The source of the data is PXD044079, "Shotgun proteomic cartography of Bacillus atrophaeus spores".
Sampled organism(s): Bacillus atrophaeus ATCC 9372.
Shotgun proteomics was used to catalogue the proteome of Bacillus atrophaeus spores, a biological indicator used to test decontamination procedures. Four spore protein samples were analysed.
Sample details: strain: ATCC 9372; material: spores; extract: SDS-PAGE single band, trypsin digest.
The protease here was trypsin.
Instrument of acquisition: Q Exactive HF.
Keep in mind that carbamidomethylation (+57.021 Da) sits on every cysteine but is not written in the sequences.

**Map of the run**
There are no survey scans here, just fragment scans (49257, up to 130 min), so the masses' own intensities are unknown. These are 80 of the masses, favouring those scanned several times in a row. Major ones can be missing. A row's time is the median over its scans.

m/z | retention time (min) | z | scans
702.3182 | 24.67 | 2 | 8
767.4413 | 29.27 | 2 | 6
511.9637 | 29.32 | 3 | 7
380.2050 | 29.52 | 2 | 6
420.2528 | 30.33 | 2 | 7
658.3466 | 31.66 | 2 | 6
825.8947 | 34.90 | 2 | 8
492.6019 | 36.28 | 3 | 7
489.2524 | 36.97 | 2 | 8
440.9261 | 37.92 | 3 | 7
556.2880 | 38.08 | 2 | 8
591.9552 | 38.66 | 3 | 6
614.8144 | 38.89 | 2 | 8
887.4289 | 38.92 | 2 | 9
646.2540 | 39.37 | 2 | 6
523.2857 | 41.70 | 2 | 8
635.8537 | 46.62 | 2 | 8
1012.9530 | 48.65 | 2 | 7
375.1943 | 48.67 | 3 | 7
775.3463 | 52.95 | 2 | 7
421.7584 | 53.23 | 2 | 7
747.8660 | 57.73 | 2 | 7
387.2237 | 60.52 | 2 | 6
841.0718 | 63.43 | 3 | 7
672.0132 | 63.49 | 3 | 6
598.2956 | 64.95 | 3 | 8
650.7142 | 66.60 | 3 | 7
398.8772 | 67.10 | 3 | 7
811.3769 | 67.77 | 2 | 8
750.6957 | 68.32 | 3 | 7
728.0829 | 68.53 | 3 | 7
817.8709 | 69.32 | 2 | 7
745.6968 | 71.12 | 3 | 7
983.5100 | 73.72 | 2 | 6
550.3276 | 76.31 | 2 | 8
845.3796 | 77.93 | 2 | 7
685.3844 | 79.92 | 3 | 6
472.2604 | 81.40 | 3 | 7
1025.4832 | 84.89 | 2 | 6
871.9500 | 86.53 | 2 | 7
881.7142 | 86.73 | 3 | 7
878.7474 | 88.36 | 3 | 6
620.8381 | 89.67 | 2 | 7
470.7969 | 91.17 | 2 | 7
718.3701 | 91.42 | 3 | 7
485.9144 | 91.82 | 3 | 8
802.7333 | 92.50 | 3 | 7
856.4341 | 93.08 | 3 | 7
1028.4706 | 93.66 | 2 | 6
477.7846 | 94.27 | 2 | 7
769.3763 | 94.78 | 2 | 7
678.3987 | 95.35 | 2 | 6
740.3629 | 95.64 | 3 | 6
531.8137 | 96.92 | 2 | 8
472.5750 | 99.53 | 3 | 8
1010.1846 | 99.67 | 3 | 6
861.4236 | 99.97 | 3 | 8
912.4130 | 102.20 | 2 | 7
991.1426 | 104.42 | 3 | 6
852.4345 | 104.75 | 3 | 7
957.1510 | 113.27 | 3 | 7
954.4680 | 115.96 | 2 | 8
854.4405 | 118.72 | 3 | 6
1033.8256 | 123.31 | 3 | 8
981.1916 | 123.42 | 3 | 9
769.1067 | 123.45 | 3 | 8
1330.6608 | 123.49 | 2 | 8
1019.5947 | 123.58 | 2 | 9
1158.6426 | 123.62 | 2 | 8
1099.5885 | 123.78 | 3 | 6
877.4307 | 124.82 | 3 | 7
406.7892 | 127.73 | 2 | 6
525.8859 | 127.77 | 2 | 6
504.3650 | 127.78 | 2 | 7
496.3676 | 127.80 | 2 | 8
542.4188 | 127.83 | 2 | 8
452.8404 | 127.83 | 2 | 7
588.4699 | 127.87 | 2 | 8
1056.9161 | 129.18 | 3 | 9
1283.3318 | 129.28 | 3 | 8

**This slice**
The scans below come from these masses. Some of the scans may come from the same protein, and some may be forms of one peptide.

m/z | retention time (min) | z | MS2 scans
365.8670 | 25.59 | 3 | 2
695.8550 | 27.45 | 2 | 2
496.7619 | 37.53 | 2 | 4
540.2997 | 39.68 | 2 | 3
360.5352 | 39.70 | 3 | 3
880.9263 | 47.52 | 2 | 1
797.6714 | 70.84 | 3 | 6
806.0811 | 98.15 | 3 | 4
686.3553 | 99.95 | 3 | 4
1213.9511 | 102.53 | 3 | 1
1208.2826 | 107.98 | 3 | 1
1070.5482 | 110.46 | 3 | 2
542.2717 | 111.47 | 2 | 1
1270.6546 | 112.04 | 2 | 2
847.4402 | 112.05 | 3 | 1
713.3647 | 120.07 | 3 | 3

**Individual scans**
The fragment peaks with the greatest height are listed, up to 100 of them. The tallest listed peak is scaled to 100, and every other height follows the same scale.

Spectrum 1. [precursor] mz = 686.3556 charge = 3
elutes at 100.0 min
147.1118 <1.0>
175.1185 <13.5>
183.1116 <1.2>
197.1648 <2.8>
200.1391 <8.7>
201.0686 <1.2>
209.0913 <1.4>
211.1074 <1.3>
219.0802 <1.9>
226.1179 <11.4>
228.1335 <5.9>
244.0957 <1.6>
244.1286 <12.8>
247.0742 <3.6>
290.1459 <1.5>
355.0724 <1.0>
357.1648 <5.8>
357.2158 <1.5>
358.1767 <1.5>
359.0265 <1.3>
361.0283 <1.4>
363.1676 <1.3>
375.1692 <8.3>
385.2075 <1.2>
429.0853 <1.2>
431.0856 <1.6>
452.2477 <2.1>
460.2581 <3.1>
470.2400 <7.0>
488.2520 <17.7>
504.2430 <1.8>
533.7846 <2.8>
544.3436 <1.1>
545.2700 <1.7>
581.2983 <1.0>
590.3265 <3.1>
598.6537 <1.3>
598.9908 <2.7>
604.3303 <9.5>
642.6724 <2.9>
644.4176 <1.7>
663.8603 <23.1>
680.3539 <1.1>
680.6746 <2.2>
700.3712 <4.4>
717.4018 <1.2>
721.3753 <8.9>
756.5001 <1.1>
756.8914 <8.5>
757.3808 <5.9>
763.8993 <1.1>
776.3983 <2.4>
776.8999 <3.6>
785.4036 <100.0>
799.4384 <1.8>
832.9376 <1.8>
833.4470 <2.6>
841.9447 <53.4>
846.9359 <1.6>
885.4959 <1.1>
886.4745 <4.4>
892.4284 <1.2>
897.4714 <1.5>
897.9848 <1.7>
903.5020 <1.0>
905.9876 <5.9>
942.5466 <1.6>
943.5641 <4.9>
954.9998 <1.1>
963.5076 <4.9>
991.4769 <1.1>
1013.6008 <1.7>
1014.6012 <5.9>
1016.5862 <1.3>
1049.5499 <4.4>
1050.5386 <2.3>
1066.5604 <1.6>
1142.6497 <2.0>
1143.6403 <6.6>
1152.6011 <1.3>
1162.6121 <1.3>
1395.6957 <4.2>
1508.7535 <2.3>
Peptide: MDKIGADFLYSVGTLRDR (confident)
Peaks accounted for:
y1 175.1185
y2 290.1459
y6 717.4018
y8 903.5020
y9 1066.5604
y9^2+ 533.7846
y10^2+ 590.3265
y11^2+ 663.8603
y12^2+ 721.3753
y13^2+ 756.8914
y14^2+ 785.4036
y15^2+ 841.9447
y16^2+ 905.9876
y16^3+ 604.3303
y17^2+ 963.5076
y17^3+ 642.6724
b2 247.0742
b3 375.1692
b4 488.2520
b5 545.2700
y6-NH3 700.3712
y7-NH3 799.4384
y8-H2O 885.4959
y8-NH3 886.4745
y10-NH3 1162.6121
y14-H2O^2+ 776.3983
y15-H2O^2+ 832.9376
y16-NH3^2+ 897.4714
y17-NH3^2+ 954.9998
b4-H2O 470.2400
a2 219.0802
a4 460.2581
precursor-H2O^3+ 680.3539
precursor-NH3^3+ 680.6746
int(DK) 244.1286
y14-H2O^2+ M+1 776.8999
y15-H2O^2+ M+1 833.4470

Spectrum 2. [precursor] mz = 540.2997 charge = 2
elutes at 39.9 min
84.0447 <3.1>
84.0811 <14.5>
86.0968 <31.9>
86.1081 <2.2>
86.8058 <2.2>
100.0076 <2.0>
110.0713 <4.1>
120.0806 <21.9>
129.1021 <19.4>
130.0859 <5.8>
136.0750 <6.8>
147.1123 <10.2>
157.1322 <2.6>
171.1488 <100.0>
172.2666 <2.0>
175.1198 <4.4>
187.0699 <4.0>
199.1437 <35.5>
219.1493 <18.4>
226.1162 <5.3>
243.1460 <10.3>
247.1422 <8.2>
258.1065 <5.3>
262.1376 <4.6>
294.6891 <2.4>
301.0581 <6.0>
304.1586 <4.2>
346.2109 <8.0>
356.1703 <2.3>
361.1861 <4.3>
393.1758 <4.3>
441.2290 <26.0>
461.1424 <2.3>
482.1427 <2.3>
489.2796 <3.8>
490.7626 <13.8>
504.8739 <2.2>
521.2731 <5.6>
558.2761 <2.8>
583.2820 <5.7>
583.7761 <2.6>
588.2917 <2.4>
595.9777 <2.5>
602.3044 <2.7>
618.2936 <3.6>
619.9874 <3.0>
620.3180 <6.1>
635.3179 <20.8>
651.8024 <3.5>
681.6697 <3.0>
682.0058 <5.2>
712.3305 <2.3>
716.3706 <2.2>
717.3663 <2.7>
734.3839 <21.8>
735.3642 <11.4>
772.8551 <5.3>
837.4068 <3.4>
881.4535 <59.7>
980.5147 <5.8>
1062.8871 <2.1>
Peptide: VVFVNKMDK (confident)
Peaks accounted for:
y1 147.1123
y2 262.1376
y3 393.1758
y4 521.2731
y5 635.3179
y6 734.3839
y7 881.4535
y7^2+ 441.2290
y8 980.5147
y8^2+ 490.7626
b2 199.1437
b3 346.2109
y1-H2O 129.1021
y1-NH3 130.0859
y5-NH3 618.2936
y6-H2O 716.3706
a2 171.1488
int(VF-CO) 219.1493
int(NK) 243.1460
int(VF) 247.1422
int(FVN) 361.1861
int(FVNK) 489.2796
immonium K-NH3 84.0811
immonium F 120.0806

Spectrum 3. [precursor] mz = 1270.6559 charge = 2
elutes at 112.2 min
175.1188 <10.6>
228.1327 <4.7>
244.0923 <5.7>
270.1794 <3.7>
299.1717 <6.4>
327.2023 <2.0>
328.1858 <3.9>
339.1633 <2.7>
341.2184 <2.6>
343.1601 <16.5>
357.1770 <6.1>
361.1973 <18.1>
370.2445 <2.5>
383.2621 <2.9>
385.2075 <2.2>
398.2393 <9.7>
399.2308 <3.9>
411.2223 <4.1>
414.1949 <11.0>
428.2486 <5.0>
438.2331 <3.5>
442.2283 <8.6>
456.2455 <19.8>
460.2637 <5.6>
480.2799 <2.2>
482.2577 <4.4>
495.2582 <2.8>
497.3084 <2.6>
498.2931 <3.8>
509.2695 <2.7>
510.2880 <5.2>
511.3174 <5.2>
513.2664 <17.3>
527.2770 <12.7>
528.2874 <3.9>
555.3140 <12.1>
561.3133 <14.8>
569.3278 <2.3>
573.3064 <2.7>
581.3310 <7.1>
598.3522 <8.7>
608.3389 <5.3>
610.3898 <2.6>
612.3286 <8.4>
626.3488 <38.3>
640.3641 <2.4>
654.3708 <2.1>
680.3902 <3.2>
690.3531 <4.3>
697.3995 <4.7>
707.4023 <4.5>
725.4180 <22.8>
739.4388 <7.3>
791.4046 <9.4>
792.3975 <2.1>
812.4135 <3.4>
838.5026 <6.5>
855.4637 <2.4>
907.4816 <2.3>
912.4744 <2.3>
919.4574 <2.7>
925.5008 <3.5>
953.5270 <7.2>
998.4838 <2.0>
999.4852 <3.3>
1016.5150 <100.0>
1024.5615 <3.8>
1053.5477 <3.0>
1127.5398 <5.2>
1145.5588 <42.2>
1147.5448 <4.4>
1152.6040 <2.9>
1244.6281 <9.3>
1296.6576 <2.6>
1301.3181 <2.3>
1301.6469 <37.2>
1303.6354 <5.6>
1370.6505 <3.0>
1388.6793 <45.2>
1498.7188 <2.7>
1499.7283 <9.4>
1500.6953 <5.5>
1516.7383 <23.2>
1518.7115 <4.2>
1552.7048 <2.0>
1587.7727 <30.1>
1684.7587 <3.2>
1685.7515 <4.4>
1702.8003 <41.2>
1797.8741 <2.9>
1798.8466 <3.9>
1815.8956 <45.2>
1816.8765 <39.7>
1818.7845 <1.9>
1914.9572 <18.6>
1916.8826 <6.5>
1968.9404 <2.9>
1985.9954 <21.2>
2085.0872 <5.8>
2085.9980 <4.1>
Peptide: VLDGAVAVLDAQSGVEPQTETVWR (confident)
Peaks accounted for:
y1 175.1188
y2 361.1973
y3 460.2637
y4 561.3133
y5 690.3531
y6 791.4046
y7 919.4574
y8 1016.5150
y9 1145.5588
y10 1244.6281
y11 1301.6469
y12 1388.6793
y13 1516.7383
y14 1587.7727
y15 1702.8003
y16 1815.8956
y17 1914.9572
y18 1985.9954
b3 328.1858
b4 385.2075
b5 456.2455
b6 555.3140
b7 626.3488
b8 725.4180
b9 838.5026
b10 953.5270
b11 1024.5615
y8-NH3 999.4852
y9-H2O 1127.5398
y13-H2O 1498.7188
y16-H2O 1797.8741
y16-NH3 1798.8466
b5-H2O 438.2331
b7-H2O 608.3389
b8-H2O 707.4023
a5 428.2486
a7 598.3522
int(GAV) 228.1327
int(DGA) 244.0923
int(VAV) 270.1794
int(GAVA) 299.1717
int(AVAV) 341.2184
int(DGAV) 343.1601
int(LDGA) 357.1770
int(VAVL) 383.2621

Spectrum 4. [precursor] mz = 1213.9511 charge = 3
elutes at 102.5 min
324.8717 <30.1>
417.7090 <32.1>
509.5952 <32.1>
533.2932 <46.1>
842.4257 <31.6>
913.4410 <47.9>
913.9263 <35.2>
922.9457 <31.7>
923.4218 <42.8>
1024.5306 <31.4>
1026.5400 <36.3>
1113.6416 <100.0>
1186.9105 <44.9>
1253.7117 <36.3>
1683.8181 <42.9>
Peptide: LTQAFHGSAITDEENKTITYTGM[+15.9949]PSGILLTVEGK picked at isotope +1 (possible)
Peaks accounted for:
y5 533.2932
y11 1113.6416
b8 842.4257
b9 913.4410
b10 1026.5400
y13-CH4SO 1253.7117
b17-NH3^2+ 913.9263

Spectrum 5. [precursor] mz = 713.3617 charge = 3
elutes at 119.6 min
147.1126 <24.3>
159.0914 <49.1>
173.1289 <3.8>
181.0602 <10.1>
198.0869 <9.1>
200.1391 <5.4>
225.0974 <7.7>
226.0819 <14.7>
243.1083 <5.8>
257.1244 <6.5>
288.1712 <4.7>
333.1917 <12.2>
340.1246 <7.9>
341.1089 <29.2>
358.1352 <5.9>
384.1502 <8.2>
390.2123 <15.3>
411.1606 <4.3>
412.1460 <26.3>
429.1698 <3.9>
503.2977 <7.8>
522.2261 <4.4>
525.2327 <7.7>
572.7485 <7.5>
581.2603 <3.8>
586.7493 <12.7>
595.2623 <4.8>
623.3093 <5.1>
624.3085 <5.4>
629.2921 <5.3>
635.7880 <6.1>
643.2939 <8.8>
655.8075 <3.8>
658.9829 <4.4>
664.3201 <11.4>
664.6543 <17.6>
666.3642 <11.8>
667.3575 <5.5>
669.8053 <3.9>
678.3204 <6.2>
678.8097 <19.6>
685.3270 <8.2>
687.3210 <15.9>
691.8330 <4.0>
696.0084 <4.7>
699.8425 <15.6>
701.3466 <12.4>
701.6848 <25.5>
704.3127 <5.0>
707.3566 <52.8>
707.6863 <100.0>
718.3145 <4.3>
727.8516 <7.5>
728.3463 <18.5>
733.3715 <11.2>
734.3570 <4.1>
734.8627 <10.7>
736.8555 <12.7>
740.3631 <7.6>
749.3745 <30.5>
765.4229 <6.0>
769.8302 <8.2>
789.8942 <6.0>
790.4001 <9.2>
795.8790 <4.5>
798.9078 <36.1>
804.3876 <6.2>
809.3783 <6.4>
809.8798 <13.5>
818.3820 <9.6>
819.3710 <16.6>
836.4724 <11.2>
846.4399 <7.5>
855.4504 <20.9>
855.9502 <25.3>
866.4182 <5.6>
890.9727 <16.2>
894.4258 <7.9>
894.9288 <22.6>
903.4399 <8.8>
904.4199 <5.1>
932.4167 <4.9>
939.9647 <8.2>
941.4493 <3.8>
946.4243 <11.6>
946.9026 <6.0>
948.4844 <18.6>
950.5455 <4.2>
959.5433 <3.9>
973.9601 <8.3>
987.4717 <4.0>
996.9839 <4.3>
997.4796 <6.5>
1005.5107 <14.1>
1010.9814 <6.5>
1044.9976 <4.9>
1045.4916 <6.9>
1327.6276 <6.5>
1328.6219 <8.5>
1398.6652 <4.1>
Peptide: QNDALVVAPNELAVYLGWK, carrying a potassium ion in place of a proton (+37.956 Da) at an undetermined site (probable)
Peaks accounted for:
y1 147.1126
y2 333.1917
y3 390.2123
y4 503.2977
y5 666.3642
y6 765.4229
y7 836.4724
y11 1327.6276
y11^2+ 664.3201
y12 1398.6652
y12^2+ 699.8425
y13^2+ 749.3745
y14^2+ 798.9078
y15^2+ 855.4504
y16^2+ 890.9727
y17^2+ 948.4844
y18^2+ 1005.5107
b2 243.1083
b3 358.1352
b4 429.1698
y11-NH3^2+ 655.8075
y13-H2O^2+ 740.3631
y14-H2O^2+ 789.8942
y14-NH3^2+ 790.4001
y15-H2O^2+ 846.4399
y17-NH3^2+ 939.9647
y18-NH3^2+ 996.9839
b2-H2O 225.0974
b2-NH3 226.0819
b3-H2O 340.1246
b3-NH3 341.1089
b4-H2O 411.1606
b4-NH3 412.1460
b5-NH3 525.2327
b6-H2O 623.3093
b6-NH3 624.3085
precursor-H2O^3+ 707.3566
precursor-NH3^3+ 707.6863
immonium W 159.0914
y15^2+ M+1 855.9502
y18-NH3^2+ M+1 997.4796
y11 M+1 1328.6219

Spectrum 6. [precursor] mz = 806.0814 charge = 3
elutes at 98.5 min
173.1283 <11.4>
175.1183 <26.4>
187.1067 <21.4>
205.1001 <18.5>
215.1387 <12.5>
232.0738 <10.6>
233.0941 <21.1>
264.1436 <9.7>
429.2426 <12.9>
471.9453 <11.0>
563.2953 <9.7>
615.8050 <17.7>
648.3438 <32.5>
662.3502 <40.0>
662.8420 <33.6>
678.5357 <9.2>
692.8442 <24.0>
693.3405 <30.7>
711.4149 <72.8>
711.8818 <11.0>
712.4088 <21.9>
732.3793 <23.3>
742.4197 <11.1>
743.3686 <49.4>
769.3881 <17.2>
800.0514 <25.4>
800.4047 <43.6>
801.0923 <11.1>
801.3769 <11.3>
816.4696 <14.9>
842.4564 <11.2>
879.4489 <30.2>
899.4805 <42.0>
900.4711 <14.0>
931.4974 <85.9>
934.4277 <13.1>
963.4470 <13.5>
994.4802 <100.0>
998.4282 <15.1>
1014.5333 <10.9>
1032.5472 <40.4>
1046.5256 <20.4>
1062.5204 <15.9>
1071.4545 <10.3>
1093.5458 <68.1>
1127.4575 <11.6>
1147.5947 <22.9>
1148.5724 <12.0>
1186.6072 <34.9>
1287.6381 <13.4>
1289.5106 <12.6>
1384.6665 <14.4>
Peptide: GYRVNIIDTPGHVDFTVEVER (confident)
Peaks accounted for:
y1 175.1183
y6 732.3793
y7 879.4489
y8 994.4802
y9 1093.5458
y10^2+ 615.8050
y11 1287.6381
y12 1384.6665
y12^2+ 692.8442
y13^2+ 743.3686
b7 816.4696
b8 931.4974
b9 1032.5472
b11 1186.6072
b12^2+ 662.3502
b13^2+ 711.8818
b14^2+ 769.3881
b9-H2O 1014.5333
precursor-NH3^3+ 800.4047
y12^2+ M+1 693.3405

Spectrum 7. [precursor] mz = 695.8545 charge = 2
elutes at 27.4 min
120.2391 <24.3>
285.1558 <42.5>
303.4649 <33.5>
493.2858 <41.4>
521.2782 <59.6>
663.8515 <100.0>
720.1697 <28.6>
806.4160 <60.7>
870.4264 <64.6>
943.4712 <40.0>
Peptide: GLNVHPM[+15.9949]HIGGSR (possible)
Peaks accounted for:
y8 870.4264
b3 285.1558
b5 521.2782
a5 493.2858
precursor-CH4SO^2+ 663.8515

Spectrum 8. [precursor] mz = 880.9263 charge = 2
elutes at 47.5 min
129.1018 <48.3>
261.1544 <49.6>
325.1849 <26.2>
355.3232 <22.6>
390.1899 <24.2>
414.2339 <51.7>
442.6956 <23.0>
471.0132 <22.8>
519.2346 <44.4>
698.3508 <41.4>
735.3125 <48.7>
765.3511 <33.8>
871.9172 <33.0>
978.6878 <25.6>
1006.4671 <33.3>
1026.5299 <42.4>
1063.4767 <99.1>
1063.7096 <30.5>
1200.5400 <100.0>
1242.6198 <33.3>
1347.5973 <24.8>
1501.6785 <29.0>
Peptide: LTQAFHGSAITDEENK (probable)
Peaks accounted for:
y2 261.1544
y3 390.1899
y4 519.2346
y6 735.3125
y9 1006.4671
y10 1063.4767
y11 1200.5400
y12 1347.5973
b4 414.2339
b6 698.3508
b10 1026.5299
b12 1242.6198
y1-H2O 129.1018
y14-NH3^2+ 765.3511
b3-H2O 325.1849
precursor-H2O^2+ 871.9172

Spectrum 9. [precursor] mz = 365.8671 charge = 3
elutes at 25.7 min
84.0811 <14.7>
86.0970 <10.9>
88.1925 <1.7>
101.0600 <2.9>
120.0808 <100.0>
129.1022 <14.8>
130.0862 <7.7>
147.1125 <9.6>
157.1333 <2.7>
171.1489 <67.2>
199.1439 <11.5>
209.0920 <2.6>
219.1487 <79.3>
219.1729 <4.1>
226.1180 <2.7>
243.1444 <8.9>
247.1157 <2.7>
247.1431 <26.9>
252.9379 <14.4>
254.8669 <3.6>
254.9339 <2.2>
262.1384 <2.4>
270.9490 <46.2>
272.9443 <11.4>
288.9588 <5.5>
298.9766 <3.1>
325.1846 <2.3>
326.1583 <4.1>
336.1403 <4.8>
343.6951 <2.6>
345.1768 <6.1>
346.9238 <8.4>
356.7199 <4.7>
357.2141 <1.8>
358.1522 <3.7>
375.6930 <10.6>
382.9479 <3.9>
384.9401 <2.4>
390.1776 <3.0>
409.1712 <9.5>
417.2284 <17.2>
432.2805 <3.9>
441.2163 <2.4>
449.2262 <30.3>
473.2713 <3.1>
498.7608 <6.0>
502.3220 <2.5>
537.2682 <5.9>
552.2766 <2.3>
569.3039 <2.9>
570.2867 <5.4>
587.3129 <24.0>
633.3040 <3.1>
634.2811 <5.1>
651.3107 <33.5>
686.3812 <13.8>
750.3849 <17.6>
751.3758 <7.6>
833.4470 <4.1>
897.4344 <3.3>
Compared with scan 2, the neutral mass is about 15.99 Da heavier. The peaks in common include that scan's b2, y1 and y2. Moved by the same mass, divided by the ion's charge: that scan's y3 to 409.1712, y4 to 537.2682, y5 to 651.3107, y6 to 750.3849, y7^2+ to 449.2262.
Peptide: VVFVNKM[+15.9949]DK (confident)
Peaks accounted for:
y1 147.1125
y2 262.1384
y3 409.1712
y4 537.2682
y5 651.3107
y5^2+ 326.1583
y6 750.3849
y6^2+ 375.6930
y7^2+ 449.2262
y8^2+ 498.7608
b2 199.1439
y1-H2O 129.1022
y1-NH3 130.0862
y3-CH4SO 345.1768
y4-CH4SO 473.2713
y5-CH4SO 587.3129
y5-H2O 633.3040
y5-NH3 634.2811
y6-CH4SO 686.3812
y6-CH4SO^2+ 343.6951
y7-CH4SO 833.4470
y7-CH4SO^2+ 417.2284
a2 171.1489
int(VF-CO) 219.1487
int(NK) 243.1444
int(VF) 247.1431
int(NKM[+15.9949]) 390.1776
immonium K-NH3 84.0811
immonium F 120.0808

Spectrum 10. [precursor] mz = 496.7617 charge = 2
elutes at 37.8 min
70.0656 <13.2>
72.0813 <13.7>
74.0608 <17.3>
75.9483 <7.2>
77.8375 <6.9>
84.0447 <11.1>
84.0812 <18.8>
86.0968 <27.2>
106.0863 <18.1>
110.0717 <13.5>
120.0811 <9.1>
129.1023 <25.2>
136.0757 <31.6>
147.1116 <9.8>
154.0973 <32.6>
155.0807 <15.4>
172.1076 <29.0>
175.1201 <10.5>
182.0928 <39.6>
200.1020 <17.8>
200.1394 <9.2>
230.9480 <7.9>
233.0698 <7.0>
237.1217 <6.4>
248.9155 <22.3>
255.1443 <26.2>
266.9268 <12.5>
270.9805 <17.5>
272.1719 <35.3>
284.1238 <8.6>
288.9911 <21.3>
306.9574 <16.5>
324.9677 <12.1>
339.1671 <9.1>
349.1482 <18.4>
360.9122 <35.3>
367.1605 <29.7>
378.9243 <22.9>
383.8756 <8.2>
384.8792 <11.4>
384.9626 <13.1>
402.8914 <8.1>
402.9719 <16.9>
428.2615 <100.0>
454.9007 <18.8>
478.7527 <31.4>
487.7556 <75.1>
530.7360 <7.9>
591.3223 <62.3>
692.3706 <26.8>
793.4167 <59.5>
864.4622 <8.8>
Peptide: QATTYGVPR (confident)
Peaks accounted for:
y1 175.1201
y2 272.1719
y4 428.2615
y5 591.3223
y6 692.3706
y7 793.4167
y8 864.4622
b2 200.1020
y2-NH3 255.1443
b2-H2O 182.0928
b3-NH3 284.1238
a2 172.1076
precursor-H2O^2+ 487.7556
immonium P 70.0656
immonium V 72.0813
immonium T 74.0608
immonium Q-NH3 84.0447
immonium Y 136.0757

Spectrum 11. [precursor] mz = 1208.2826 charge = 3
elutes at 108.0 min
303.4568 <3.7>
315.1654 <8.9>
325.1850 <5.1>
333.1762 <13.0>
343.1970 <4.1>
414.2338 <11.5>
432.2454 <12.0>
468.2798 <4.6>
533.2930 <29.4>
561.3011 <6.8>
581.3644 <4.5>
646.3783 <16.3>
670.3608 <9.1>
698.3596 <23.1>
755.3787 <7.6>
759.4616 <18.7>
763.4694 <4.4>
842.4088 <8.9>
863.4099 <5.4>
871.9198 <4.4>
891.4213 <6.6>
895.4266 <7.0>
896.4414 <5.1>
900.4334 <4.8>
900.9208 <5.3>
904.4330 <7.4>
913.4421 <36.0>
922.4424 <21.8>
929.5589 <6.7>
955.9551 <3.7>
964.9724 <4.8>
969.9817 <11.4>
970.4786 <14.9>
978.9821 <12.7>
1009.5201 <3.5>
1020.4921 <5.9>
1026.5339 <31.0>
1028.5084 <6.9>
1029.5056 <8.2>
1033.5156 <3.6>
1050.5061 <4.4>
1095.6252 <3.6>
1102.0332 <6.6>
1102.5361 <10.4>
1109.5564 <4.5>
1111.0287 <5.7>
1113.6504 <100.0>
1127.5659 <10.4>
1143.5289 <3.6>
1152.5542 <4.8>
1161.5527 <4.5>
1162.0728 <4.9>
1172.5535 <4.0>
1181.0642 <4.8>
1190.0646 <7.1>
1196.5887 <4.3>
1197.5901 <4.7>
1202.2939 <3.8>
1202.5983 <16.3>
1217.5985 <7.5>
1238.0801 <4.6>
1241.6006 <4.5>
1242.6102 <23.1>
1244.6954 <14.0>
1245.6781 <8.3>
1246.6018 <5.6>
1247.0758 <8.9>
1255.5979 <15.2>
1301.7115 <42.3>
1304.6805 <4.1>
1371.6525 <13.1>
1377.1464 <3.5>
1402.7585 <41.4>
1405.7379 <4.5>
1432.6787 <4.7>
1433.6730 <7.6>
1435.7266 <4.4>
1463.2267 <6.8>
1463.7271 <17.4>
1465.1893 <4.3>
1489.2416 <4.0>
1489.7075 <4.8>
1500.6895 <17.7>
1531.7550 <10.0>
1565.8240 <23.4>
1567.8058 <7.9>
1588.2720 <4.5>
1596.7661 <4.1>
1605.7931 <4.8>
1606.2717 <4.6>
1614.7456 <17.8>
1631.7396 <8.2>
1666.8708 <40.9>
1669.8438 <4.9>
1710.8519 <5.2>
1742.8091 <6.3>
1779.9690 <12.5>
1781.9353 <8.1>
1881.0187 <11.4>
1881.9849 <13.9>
Against scan 8, the neutral mass is about 1861.99 Da heavier. Recurring here: scan 8's b4, b6, b10 and b12.
Peptide: LTQAFHGSAITDEENKTITYTGMPSGILLTVEGK (confident)
Peaks accounted for:
y3 333.1762
y4 432.2454
y5 533.2930
y6 646.3783
y7 759.4616
y9 929.5589
y11 1113.6504
y12 1244.6954
y13 1301.7115
y14 1402.7585
y15 1565.8240
y16 1666.8708
y17 1779.9690
y18 1881.0187
y28^2+ 1463.2267
y29^2+ 1531.7550
b3 343.1970
b4 414.2338
b5 561.3011
b6 698.3596
b7 755.3787
b8 842.4088
b9 913.4421
b10 1026.5339
b11 1127.5659
b12 1242.6102
b13 1371.6525
b14 1500.6895
b15 1614.7456
b16 1742.8091
b16^2+ 871.9198
b17^2+ 922.4424
b18^2+ 978.9821
b19^2+ 1029.5056
b20^2+ 1111.0287
b21^2+ 1161.5527
b22^2+ 1190.0646
b23^2+ 1255.5979
b27^2+ 1432.6787
b28^2+ 1489.2416
y3-H2O 315.1654
y11-H2O 1095.6252
y30-NH3^2+ 1596.7661
b3-H2O 325.1850
b9-H2O 895.4266
b10-NH3 1009.5201
b11-H2O 1109.5564
b16-NH3^2+ 863.4099
b18-H2O^2+ 969.9817
b18-NH3^2+ 970.4786
b19-H2O^2+ 1020.4921
b20-H2O^2+ 1102.0332
b20-NH3^2+ 1102.5361
b21-H2O^2+ 1152.5542
b22-H2O^2+ 1181.0642
b23-H2O^2+ 1246.6018
b23-NH3^2+ 1247.0758
a6 670.3608
precursor-H2O^3+ 1202.2939
precursor-NH3^3+ 1202.5983
int(PSGIL) 468.2798
int(PSGILL) 581.3644
y28^2+ M+1 1463.7271

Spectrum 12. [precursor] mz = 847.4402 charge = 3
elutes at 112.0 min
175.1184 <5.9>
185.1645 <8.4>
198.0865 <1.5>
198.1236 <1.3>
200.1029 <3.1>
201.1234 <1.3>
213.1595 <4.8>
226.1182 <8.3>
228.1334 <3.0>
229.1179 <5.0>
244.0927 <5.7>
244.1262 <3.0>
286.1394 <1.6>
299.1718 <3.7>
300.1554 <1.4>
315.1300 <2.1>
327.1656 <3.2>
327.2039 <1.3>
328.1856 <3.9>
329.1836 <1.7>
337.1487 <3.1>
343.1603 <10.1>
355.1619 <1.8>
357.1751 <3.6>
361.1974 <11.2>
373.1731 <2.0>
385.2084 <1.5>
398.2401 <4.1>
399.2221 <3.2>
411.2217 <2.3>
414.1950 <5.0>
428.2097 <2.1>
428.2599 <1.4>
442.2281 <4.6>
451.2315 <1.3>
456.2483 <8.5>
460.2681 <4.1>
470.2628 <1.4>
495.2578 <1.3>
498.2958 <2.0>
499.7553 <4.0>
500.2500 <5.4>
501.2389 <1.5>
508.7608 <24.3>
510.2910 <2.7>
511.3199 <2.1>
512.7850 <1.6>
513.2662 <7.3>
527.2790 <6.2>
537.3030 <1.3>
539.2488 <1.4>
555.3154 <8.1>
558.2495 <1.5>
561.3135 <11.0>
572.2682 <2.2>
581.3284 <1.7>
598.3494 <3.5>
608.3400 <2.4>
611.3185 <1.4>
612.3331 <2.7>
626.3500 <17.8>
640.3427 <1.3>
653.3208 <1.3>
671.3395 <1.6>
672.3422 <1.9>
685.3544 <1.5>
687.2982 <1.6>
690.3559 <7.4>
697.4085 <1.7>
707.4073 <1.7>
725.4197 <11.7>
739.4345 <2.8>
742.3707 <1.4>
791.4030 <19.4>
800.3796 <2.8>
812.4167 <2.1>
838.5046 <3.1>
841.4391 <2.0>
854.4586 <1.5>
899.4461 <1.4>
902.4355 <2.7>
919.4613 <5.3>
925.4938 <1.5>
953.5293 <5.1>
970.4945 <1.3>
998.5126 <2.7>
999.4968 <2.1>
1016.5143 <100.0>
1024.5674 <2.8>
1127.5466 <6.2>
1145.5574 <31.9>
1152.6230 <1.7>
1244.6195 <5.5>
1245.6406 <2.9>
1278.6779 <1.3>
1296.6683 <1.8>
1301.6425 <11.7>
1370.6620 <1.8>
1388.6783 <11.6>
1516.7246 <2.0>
Same neutral mass as scan 3, in a different charge state and at about the same time. Shared peaks include scan 3's y6, y7, y8, y9, y10, y11, y12 and y13.
Peptide: VLDGAVAVLDAQSGVEPQTETVWR (confident)
Peaks accounted for:
y1 175.1184
y2 361.1974
y3 460.2681
y4 561.3135
y5 690.3559
y6 791.4030
y7 919.4613
y8 1016.5143
y8^2+ 508.7608
y9 1145.5574
y10 1244.6195
y11 1301.6425
y12 1388.6783
y13 1516.7246
b2 213.1595
b3 328.1856
b4 385.2084
b5 456.2483
b6 555.3154
b7 626.3500
b8 725.4197
b9 838.5046
b10 953.5293
b11 1024.5674
b12 1152.6230
b14 1296.6683
y5-H2O 672.3422
y7-NH3 902.4355
y7-H2O^2+ 451.2315
y8-H2O 998.5126
y8-NH3 999.4968
y8-H2O^2+ 499.7553
y8-NH3^2+ 500.2500
y9-H2O 1127.5466
y12-H2O 1370.6620
y16-H2O^2+ 899.4461
b6-H2O 537.3030
b7-H2O 608.3400
b8-H2O 707.4073
b14-H2O 1278.6779
a2 185.1645
precursor-H2O^3+ 841.4391
int(PQ-CO) 198.1236
int(AQ) 200.1029
int(TV) 201.1234
int(PQ) 226.1182
int(GAV) 228.1334
int(LD) 229.1179
int(DGA) 244.0927
int(LDG) 286.1394
int(GAVA) 299.1718
int(LDA) 300.1554
int(DAQ) 315.1300
int(PQT) 327.1656
int(EPQ-H2O) 337.1487
int(DGAV) 343.1603
int(EPQ) 355.1619
int(LDGA) 357.1751
int(SGVE) 373.1731
int(AVLD) 399.2221

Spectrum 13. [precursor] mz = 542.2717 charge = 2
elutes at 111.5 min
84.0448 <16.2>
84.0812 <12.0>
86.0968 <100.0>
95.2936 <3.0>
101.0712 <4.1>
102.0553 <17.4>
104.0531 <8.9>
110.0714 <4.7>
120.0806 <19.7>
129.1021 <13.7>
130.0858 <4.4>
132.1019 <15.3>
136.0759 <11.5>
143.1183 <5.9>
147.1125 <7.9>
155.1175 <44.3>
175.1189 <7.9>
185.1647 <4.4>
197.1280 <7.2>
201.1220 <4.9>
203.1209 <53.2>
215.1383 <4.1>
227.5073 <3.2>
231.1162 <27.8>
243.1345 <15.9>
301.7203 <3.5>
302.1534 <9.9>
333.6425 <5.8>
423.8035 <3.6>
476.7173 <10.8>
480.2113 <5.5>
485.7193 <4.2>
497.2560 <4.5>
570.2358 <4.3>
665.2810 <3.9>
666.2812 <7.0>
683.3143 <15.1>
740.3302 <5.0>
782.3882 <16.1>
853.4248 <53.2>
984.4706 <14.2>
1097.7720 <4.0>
Peptide: VMAVGETIEL with a sodium ion in place of a proton (+21.982 Da); the site is not settled (probable)
Peaks accounted for:
y1 132.1019
y4 497.2560
y6 683.3143
y7 782.3882
y8 853.4248
y9 984.4706
b2 231.1162
b3 302.1534
a2 203.1209
int(TI-H2O) 197.1280
int(TI) 215.1383
immonium E-H2O 84.0448
immonium L/I 86.0968
immonium E 102.0553
immonium M 104.0531

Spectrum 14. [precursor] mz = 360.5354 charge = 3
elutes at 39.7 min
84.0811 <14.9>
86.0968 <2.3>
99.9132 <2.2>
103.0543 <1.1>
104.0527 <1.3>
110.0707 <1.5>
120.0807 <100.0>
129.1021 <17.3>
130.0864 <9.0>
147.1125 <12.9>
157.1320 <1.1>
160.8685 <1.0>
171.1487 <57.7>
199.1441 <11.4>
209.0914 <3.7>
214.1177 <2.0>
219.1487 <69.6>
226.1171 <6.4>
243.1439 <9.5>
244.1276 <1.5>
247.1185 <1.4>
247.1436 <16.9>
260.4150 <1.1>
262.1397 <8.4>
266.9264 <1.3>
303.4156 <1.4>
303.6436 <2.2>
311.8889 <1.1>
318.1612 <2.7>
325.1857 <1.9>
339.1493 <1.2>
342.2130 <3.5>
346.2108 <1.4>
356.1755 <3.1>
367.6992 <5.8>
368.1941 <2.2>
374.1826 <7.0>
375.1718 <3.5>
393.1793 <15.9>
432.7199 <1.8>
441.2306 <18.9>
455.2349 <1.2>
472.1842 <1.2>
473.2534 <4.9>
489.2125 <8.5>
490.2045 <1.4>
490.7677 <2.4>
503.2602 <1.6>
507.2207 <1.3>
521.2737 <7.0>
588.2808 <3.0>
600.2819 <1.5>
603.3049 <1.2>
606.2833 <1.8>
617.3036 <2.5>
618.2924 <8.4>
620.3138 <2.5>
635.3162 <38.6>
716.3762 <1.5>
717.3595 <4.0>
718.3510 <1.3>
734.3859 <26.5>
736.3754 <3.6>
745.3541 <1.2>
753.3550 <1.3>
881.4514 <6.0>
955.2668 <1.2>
Same neutral mass as scan 2, at another charge and at about the same time. The peaks in common include scan 2's y2, y3, y4, y5, y6, y7, y7^2+ and y8^2+.
Peptide: VVFVNKMDK (confident)
Peaks accounted for:
y1 147.1125
y2 262.1397
y3 393.1793
y4 521.2737
y5 635.3162
y5^2+ 318.1612
y6 734.3859
y6^2+ 367.6992
y7 881.4514
y7^2+ 441.2306
y8^2+ 490.7677
b2 199.1441
b3 346.2108
y1-H2O 129.1021
y1-NH3 130.0864
y2-H2O 244.1276
y3-H2O 375.1718
y4-H2O 503.2602
y5-H2O 617.3036
y5-NH3 618.2924
y6-H2O 716.3762
y6-NH3 717.3595
y7-NH3^2+ 432.7199
a2 171.1487
int(VN) 214.1177
int(VF-CO) 219.1487
int(NK) 243.1439
int(VF) 247.1436
int(VNK) 342.2130
int(NKM) 374.1826
int(VNKM) 473.2534
int(NKMD) 489.2125
immonium K-NH3 84.0811
immonium M 104.0527
immonium F 120.0807

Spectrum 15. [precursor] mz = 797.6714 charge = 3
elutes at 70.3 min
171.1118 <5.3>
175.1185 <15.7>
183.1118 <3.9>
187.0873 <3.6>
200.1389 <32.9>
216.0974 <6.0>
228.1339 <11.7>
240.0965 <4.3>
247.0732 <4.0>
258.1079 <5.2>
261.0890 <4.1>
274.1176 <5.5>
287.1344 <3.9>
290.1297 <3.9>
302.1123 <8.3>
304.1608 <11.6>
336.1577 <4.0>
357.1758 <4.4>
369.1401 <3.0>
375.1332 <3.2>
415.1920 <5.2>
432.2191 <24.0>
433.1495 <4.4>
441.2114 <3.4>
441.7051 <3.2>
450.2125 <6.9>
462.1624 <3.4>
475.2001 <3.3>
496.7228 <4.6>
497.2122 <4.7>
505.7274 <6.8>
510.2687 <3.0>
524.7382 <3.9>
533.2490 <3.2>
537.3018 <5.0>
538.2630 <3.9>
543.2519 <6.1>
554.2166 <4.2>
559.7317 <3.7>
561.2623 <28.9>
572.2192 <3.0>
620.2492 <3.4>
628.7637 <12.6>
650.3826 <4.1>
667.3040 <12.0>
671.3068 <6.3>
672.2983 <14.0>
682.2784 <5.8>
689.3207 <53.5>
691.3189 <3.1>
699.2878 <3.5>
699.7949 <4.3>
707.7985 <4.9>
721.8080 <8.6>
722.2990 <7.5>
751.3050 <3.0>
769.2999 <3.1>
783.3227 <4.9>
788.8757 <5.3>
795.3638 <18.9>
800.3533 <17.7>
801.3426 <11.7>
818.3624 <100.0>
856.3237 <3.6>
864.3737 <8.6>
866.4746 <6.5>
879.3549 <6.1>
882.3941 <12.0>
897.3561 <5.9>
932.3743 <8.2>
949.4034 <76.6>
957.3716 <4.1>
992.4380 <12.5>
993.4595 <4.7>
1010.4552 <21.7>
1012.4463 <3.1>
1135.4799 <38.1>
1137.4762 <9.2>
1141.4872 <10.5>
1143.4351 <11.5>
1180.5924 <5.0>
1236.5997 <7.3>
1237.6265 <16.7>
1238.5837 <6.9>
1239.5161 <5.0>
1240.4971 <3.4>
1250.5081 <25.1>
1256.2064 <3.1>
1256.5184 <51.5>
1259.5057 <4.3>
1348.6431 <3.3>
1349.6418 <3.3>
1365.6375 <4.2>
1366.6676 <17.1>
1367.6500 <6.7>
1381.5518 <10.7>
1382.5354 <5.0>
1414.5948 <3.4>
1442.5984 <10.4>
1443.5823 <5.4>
Peptide: IGETHEGASQMDWMEQEQER (confident)
Peaks accounted for:
y1 175.1185
y2 304.1608
y3 432.2191
y4 561.2623
y5 689.3207
y6 818.3624
y7 949.4034
y7^2+ 475.2001
y8 1135.4799
y9 1250.5081
y10 1381.5518
b2 171.1118
b5 538.2630
b6 667.3040
b8 795.3638
b9 882.3941
b9^2+ 441.7051
b10 1010.4552
b10^2+ 505.7274
b11 1141.4872
b12 1256.5184
b12^2+ 628.7637
b13 1442.5984
b13^2+ 721.8080
y2-NH3 287.1344
y3-NH3 415.1920
y4-H2O 543.2519
y5-H2O 671.3068
y5-NH3 672.2983
y5-H2O^2+ 336.1577
y6-H2O 800.3533
y6-NH3 801.3426
y7-NH3 932.3743
y8-NH3^2+ 559.7317
y10-H2O^2+ 682.2784
b10-H2O 992.4380
b10-H2O^2+ 496.7228
b10-NH3^2+ 497.2122
b12-NH3^2+ 620.2492
a5 510.2687
a13 1414.5948
int(SQ) 216.0974
int(EQ-H2O) 240.0965
int(MD) 247.0732
int(EQ) 258.1079
int(ME) 261.0890
int(DW-CO) 274.1176
int(DW) 302.1123
int(QMD) 375.1332
int(SQMD) 462.1624

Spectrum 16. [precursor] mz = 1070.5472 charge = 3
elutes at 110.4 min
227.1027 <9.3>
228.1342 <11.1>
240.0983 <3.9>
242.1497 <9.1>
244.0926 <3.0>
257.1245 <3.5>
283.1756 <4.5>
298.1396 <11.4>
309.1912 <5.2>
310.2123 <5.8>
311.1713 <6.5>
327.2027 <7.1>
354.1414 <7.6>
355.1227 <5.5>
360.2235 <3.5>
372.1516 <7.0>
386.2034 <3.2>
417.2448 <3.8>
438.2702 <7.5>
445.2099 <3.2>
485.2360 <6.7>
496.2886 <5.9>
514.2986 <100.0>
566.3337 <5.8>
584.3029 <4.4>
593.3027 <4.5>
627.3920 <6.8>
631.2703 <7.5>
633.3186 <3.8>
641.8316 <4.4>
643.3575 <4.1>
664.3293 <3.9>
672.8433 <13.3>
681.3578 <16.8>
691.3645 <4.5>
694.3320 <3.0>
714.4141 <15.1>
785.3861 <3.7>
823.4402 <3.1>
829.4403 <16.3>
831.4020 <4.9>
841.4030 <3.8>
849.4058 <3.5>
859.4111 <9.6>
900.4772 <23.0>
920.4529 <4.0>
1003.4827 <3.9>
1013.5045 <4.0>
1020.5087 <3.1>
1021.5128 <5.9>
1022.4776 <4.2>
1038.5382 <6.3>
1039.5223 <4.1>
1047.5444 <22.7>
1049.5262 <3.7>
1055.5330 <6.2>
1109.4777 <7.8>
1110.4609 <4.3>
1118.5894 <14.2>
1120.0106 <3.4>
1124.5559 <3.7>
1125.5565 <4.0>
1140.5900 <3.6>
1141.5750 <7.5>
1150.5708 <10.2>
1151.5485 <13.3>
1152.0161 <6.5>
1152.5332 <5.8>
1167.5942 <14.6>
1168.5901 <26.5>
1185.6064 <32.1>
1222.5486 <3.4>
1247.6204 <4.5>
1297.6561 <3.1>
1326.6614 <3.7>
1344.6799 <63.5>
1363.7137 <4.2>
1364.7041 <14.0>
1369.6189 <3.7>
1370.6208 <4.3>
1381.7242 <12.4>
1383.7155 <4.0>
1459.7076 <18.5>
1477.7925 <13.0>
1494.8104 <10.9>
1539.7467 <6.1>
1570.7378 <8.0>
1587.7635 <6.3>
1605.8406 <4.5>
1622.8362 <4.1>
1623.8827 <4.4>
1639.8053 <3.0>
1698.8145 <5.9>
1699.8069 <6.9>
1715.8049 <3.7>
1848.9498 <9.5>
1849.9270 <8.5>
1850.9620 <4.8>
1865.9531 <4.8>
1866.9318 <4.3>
Peptide: QVVPVHYNTFPVIQQDPEAFADSLPGGVGK (confident)
Peaks accounted for:
y4 360.2235
y5 417.2448
y6 514.2986
y8 714.4141
y9 829.4403
y10 900.4772
y11 1047.5444
y12 1118.5894
y13 1247.6204
y14 1344.6799
y14^2+ 672.8433
y15 1459.7076
y16 1587.7635
b2 228.1342
b3 327.2027
b7 823.4402
b9 1038.5382
b10 1185.6064
b10^2+ 593.3027
b11^2+ 641.8316
b12 1381.7242
b12^2+ 691.3645
b13 1494.8104
b16 1865.9531
y14-H2O 1326.6614
y14-NH3^2+ 664.3293
y16-NH3 1570.7378
y16-H2O^2+ 785.3861
y17-H2O^2+ 849.4058
b3-H2O 309.1912
b6-NH3 643.3575
b8-NH3 920.4529
b9-NH3 1021.5128
b10-H2O 1167.5942
b10-H2O^2+ 584.3029
b11-NH3^2+ 633.3186
b12-H2O 1363.7137
b12-NH3 1364.7041
b13-NH3 1477.7925
b14-NH3 1605.8406
int(PE) 227.1027
int(IQ) 242.1497
int(QD) 244.0926
int(QQ) 257.1245
int(PEA) 298.1396
int(PVI) 310.2123
int(PGGV) 311.1713
int(QQD) 372.1516
int(PVIQ) 438.2702
int(PEAF) 445.2099
int(IQQD) 485.2360
int(PEAFAD) 631.2703
int(PVIQQD) 681.3578

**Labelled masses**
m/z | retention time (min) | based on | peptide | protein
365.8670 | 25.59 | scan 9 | VVFVNKM[+15.9949]DK | fusA
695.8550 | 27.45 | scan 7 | GLNVHPM[+15.9949]HIGGSR (uncertain) | UPF0173 metal-dependent hydrolase BATR1942_12435 (A0ABM5LZS8), if the peptide is right
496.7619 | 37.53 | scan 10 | QATTYGVPR | fusA
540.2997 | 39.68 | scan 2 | VVFVNKMDK | fusA
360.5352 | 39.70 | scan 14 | VVFVNKMDK | fusA
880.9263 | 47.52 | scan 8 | LTQAFHGSAITDEENK | UPF0173 metal-dependent hydrolase BATR1942_12435 (A0ABM5LZS8)
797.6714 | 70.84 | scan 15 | IGETHEGASQMDWMEQEQER | fusA
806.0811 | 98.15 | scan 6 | GYRVNIIDTPGHVDFTVEVER | fusA
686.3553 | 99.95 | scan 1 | MDKIGADFLYSVGTLRDR | fusA
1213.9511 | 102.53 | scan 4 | LTQAFHGSAITDEENKTITYTGM[+15.9949]PSGILLTVEGK picked at isotope +1 (uncertain) | UPF0173 metal-dependent hydrolase BATR1942_12435 (A0ABM5LZS8), if the peptide is right
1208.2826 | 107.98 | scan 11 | LTQAFHGSAITDEENKTITYTGMPSGILLTVEGK | UPF0173 metal-dependent hydrolase BATR1942_12435 (A0ABM5LZS8)
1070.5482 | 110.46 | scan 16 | QVVPVHYNTFPVIQQDPEAFADSLPGGVGK | UPF0173 metal-dependent hydrolase BATR1942_12435 (A0ABM5LZS8)
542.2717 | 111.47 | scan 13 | VMAVGETIEL plus a sodium ion in place of a proton (+21.982 Da), site not determined | UPF0173 metal-dependent hydrolase BATR1942_12435 (A0ABM5LZS8)
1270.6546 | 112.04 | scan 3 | VLDGAVAVLDAQSGVEPQTETVWR | fusA
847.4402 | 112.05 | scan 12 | VLDGAVAVLDAQSGVEPQTETVWR | fusA
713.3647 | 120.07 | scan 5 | QNDALVVAPNELAVYLGWK plus a potassium ion in place of a proton (+37.956 Da), site not determined | UPF0173 metal-dependent hydrolase BATR1942_12435 (A0ABM5LZS8)

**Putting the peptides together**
- Scans 1, 2, 3, 6, 9, 10, 12, 14 and 15: 6 peptides of Elongation factor G (fusA, A0ABN3ZF15). These scans cover residues 40-59, 74-94 and 98-154 of its 692 residues.
- Scans 5, 8, 11, 13 and 16: 5 peptides of UPF0173 metal-dependent hydrolase BATR1942_12435 (BATR1942_12435, A0ABM5LZS8). These scans cover residues 63-81, 103-136 and 188-227 of its 227 residues. Scans 4 and 7 may belong here too.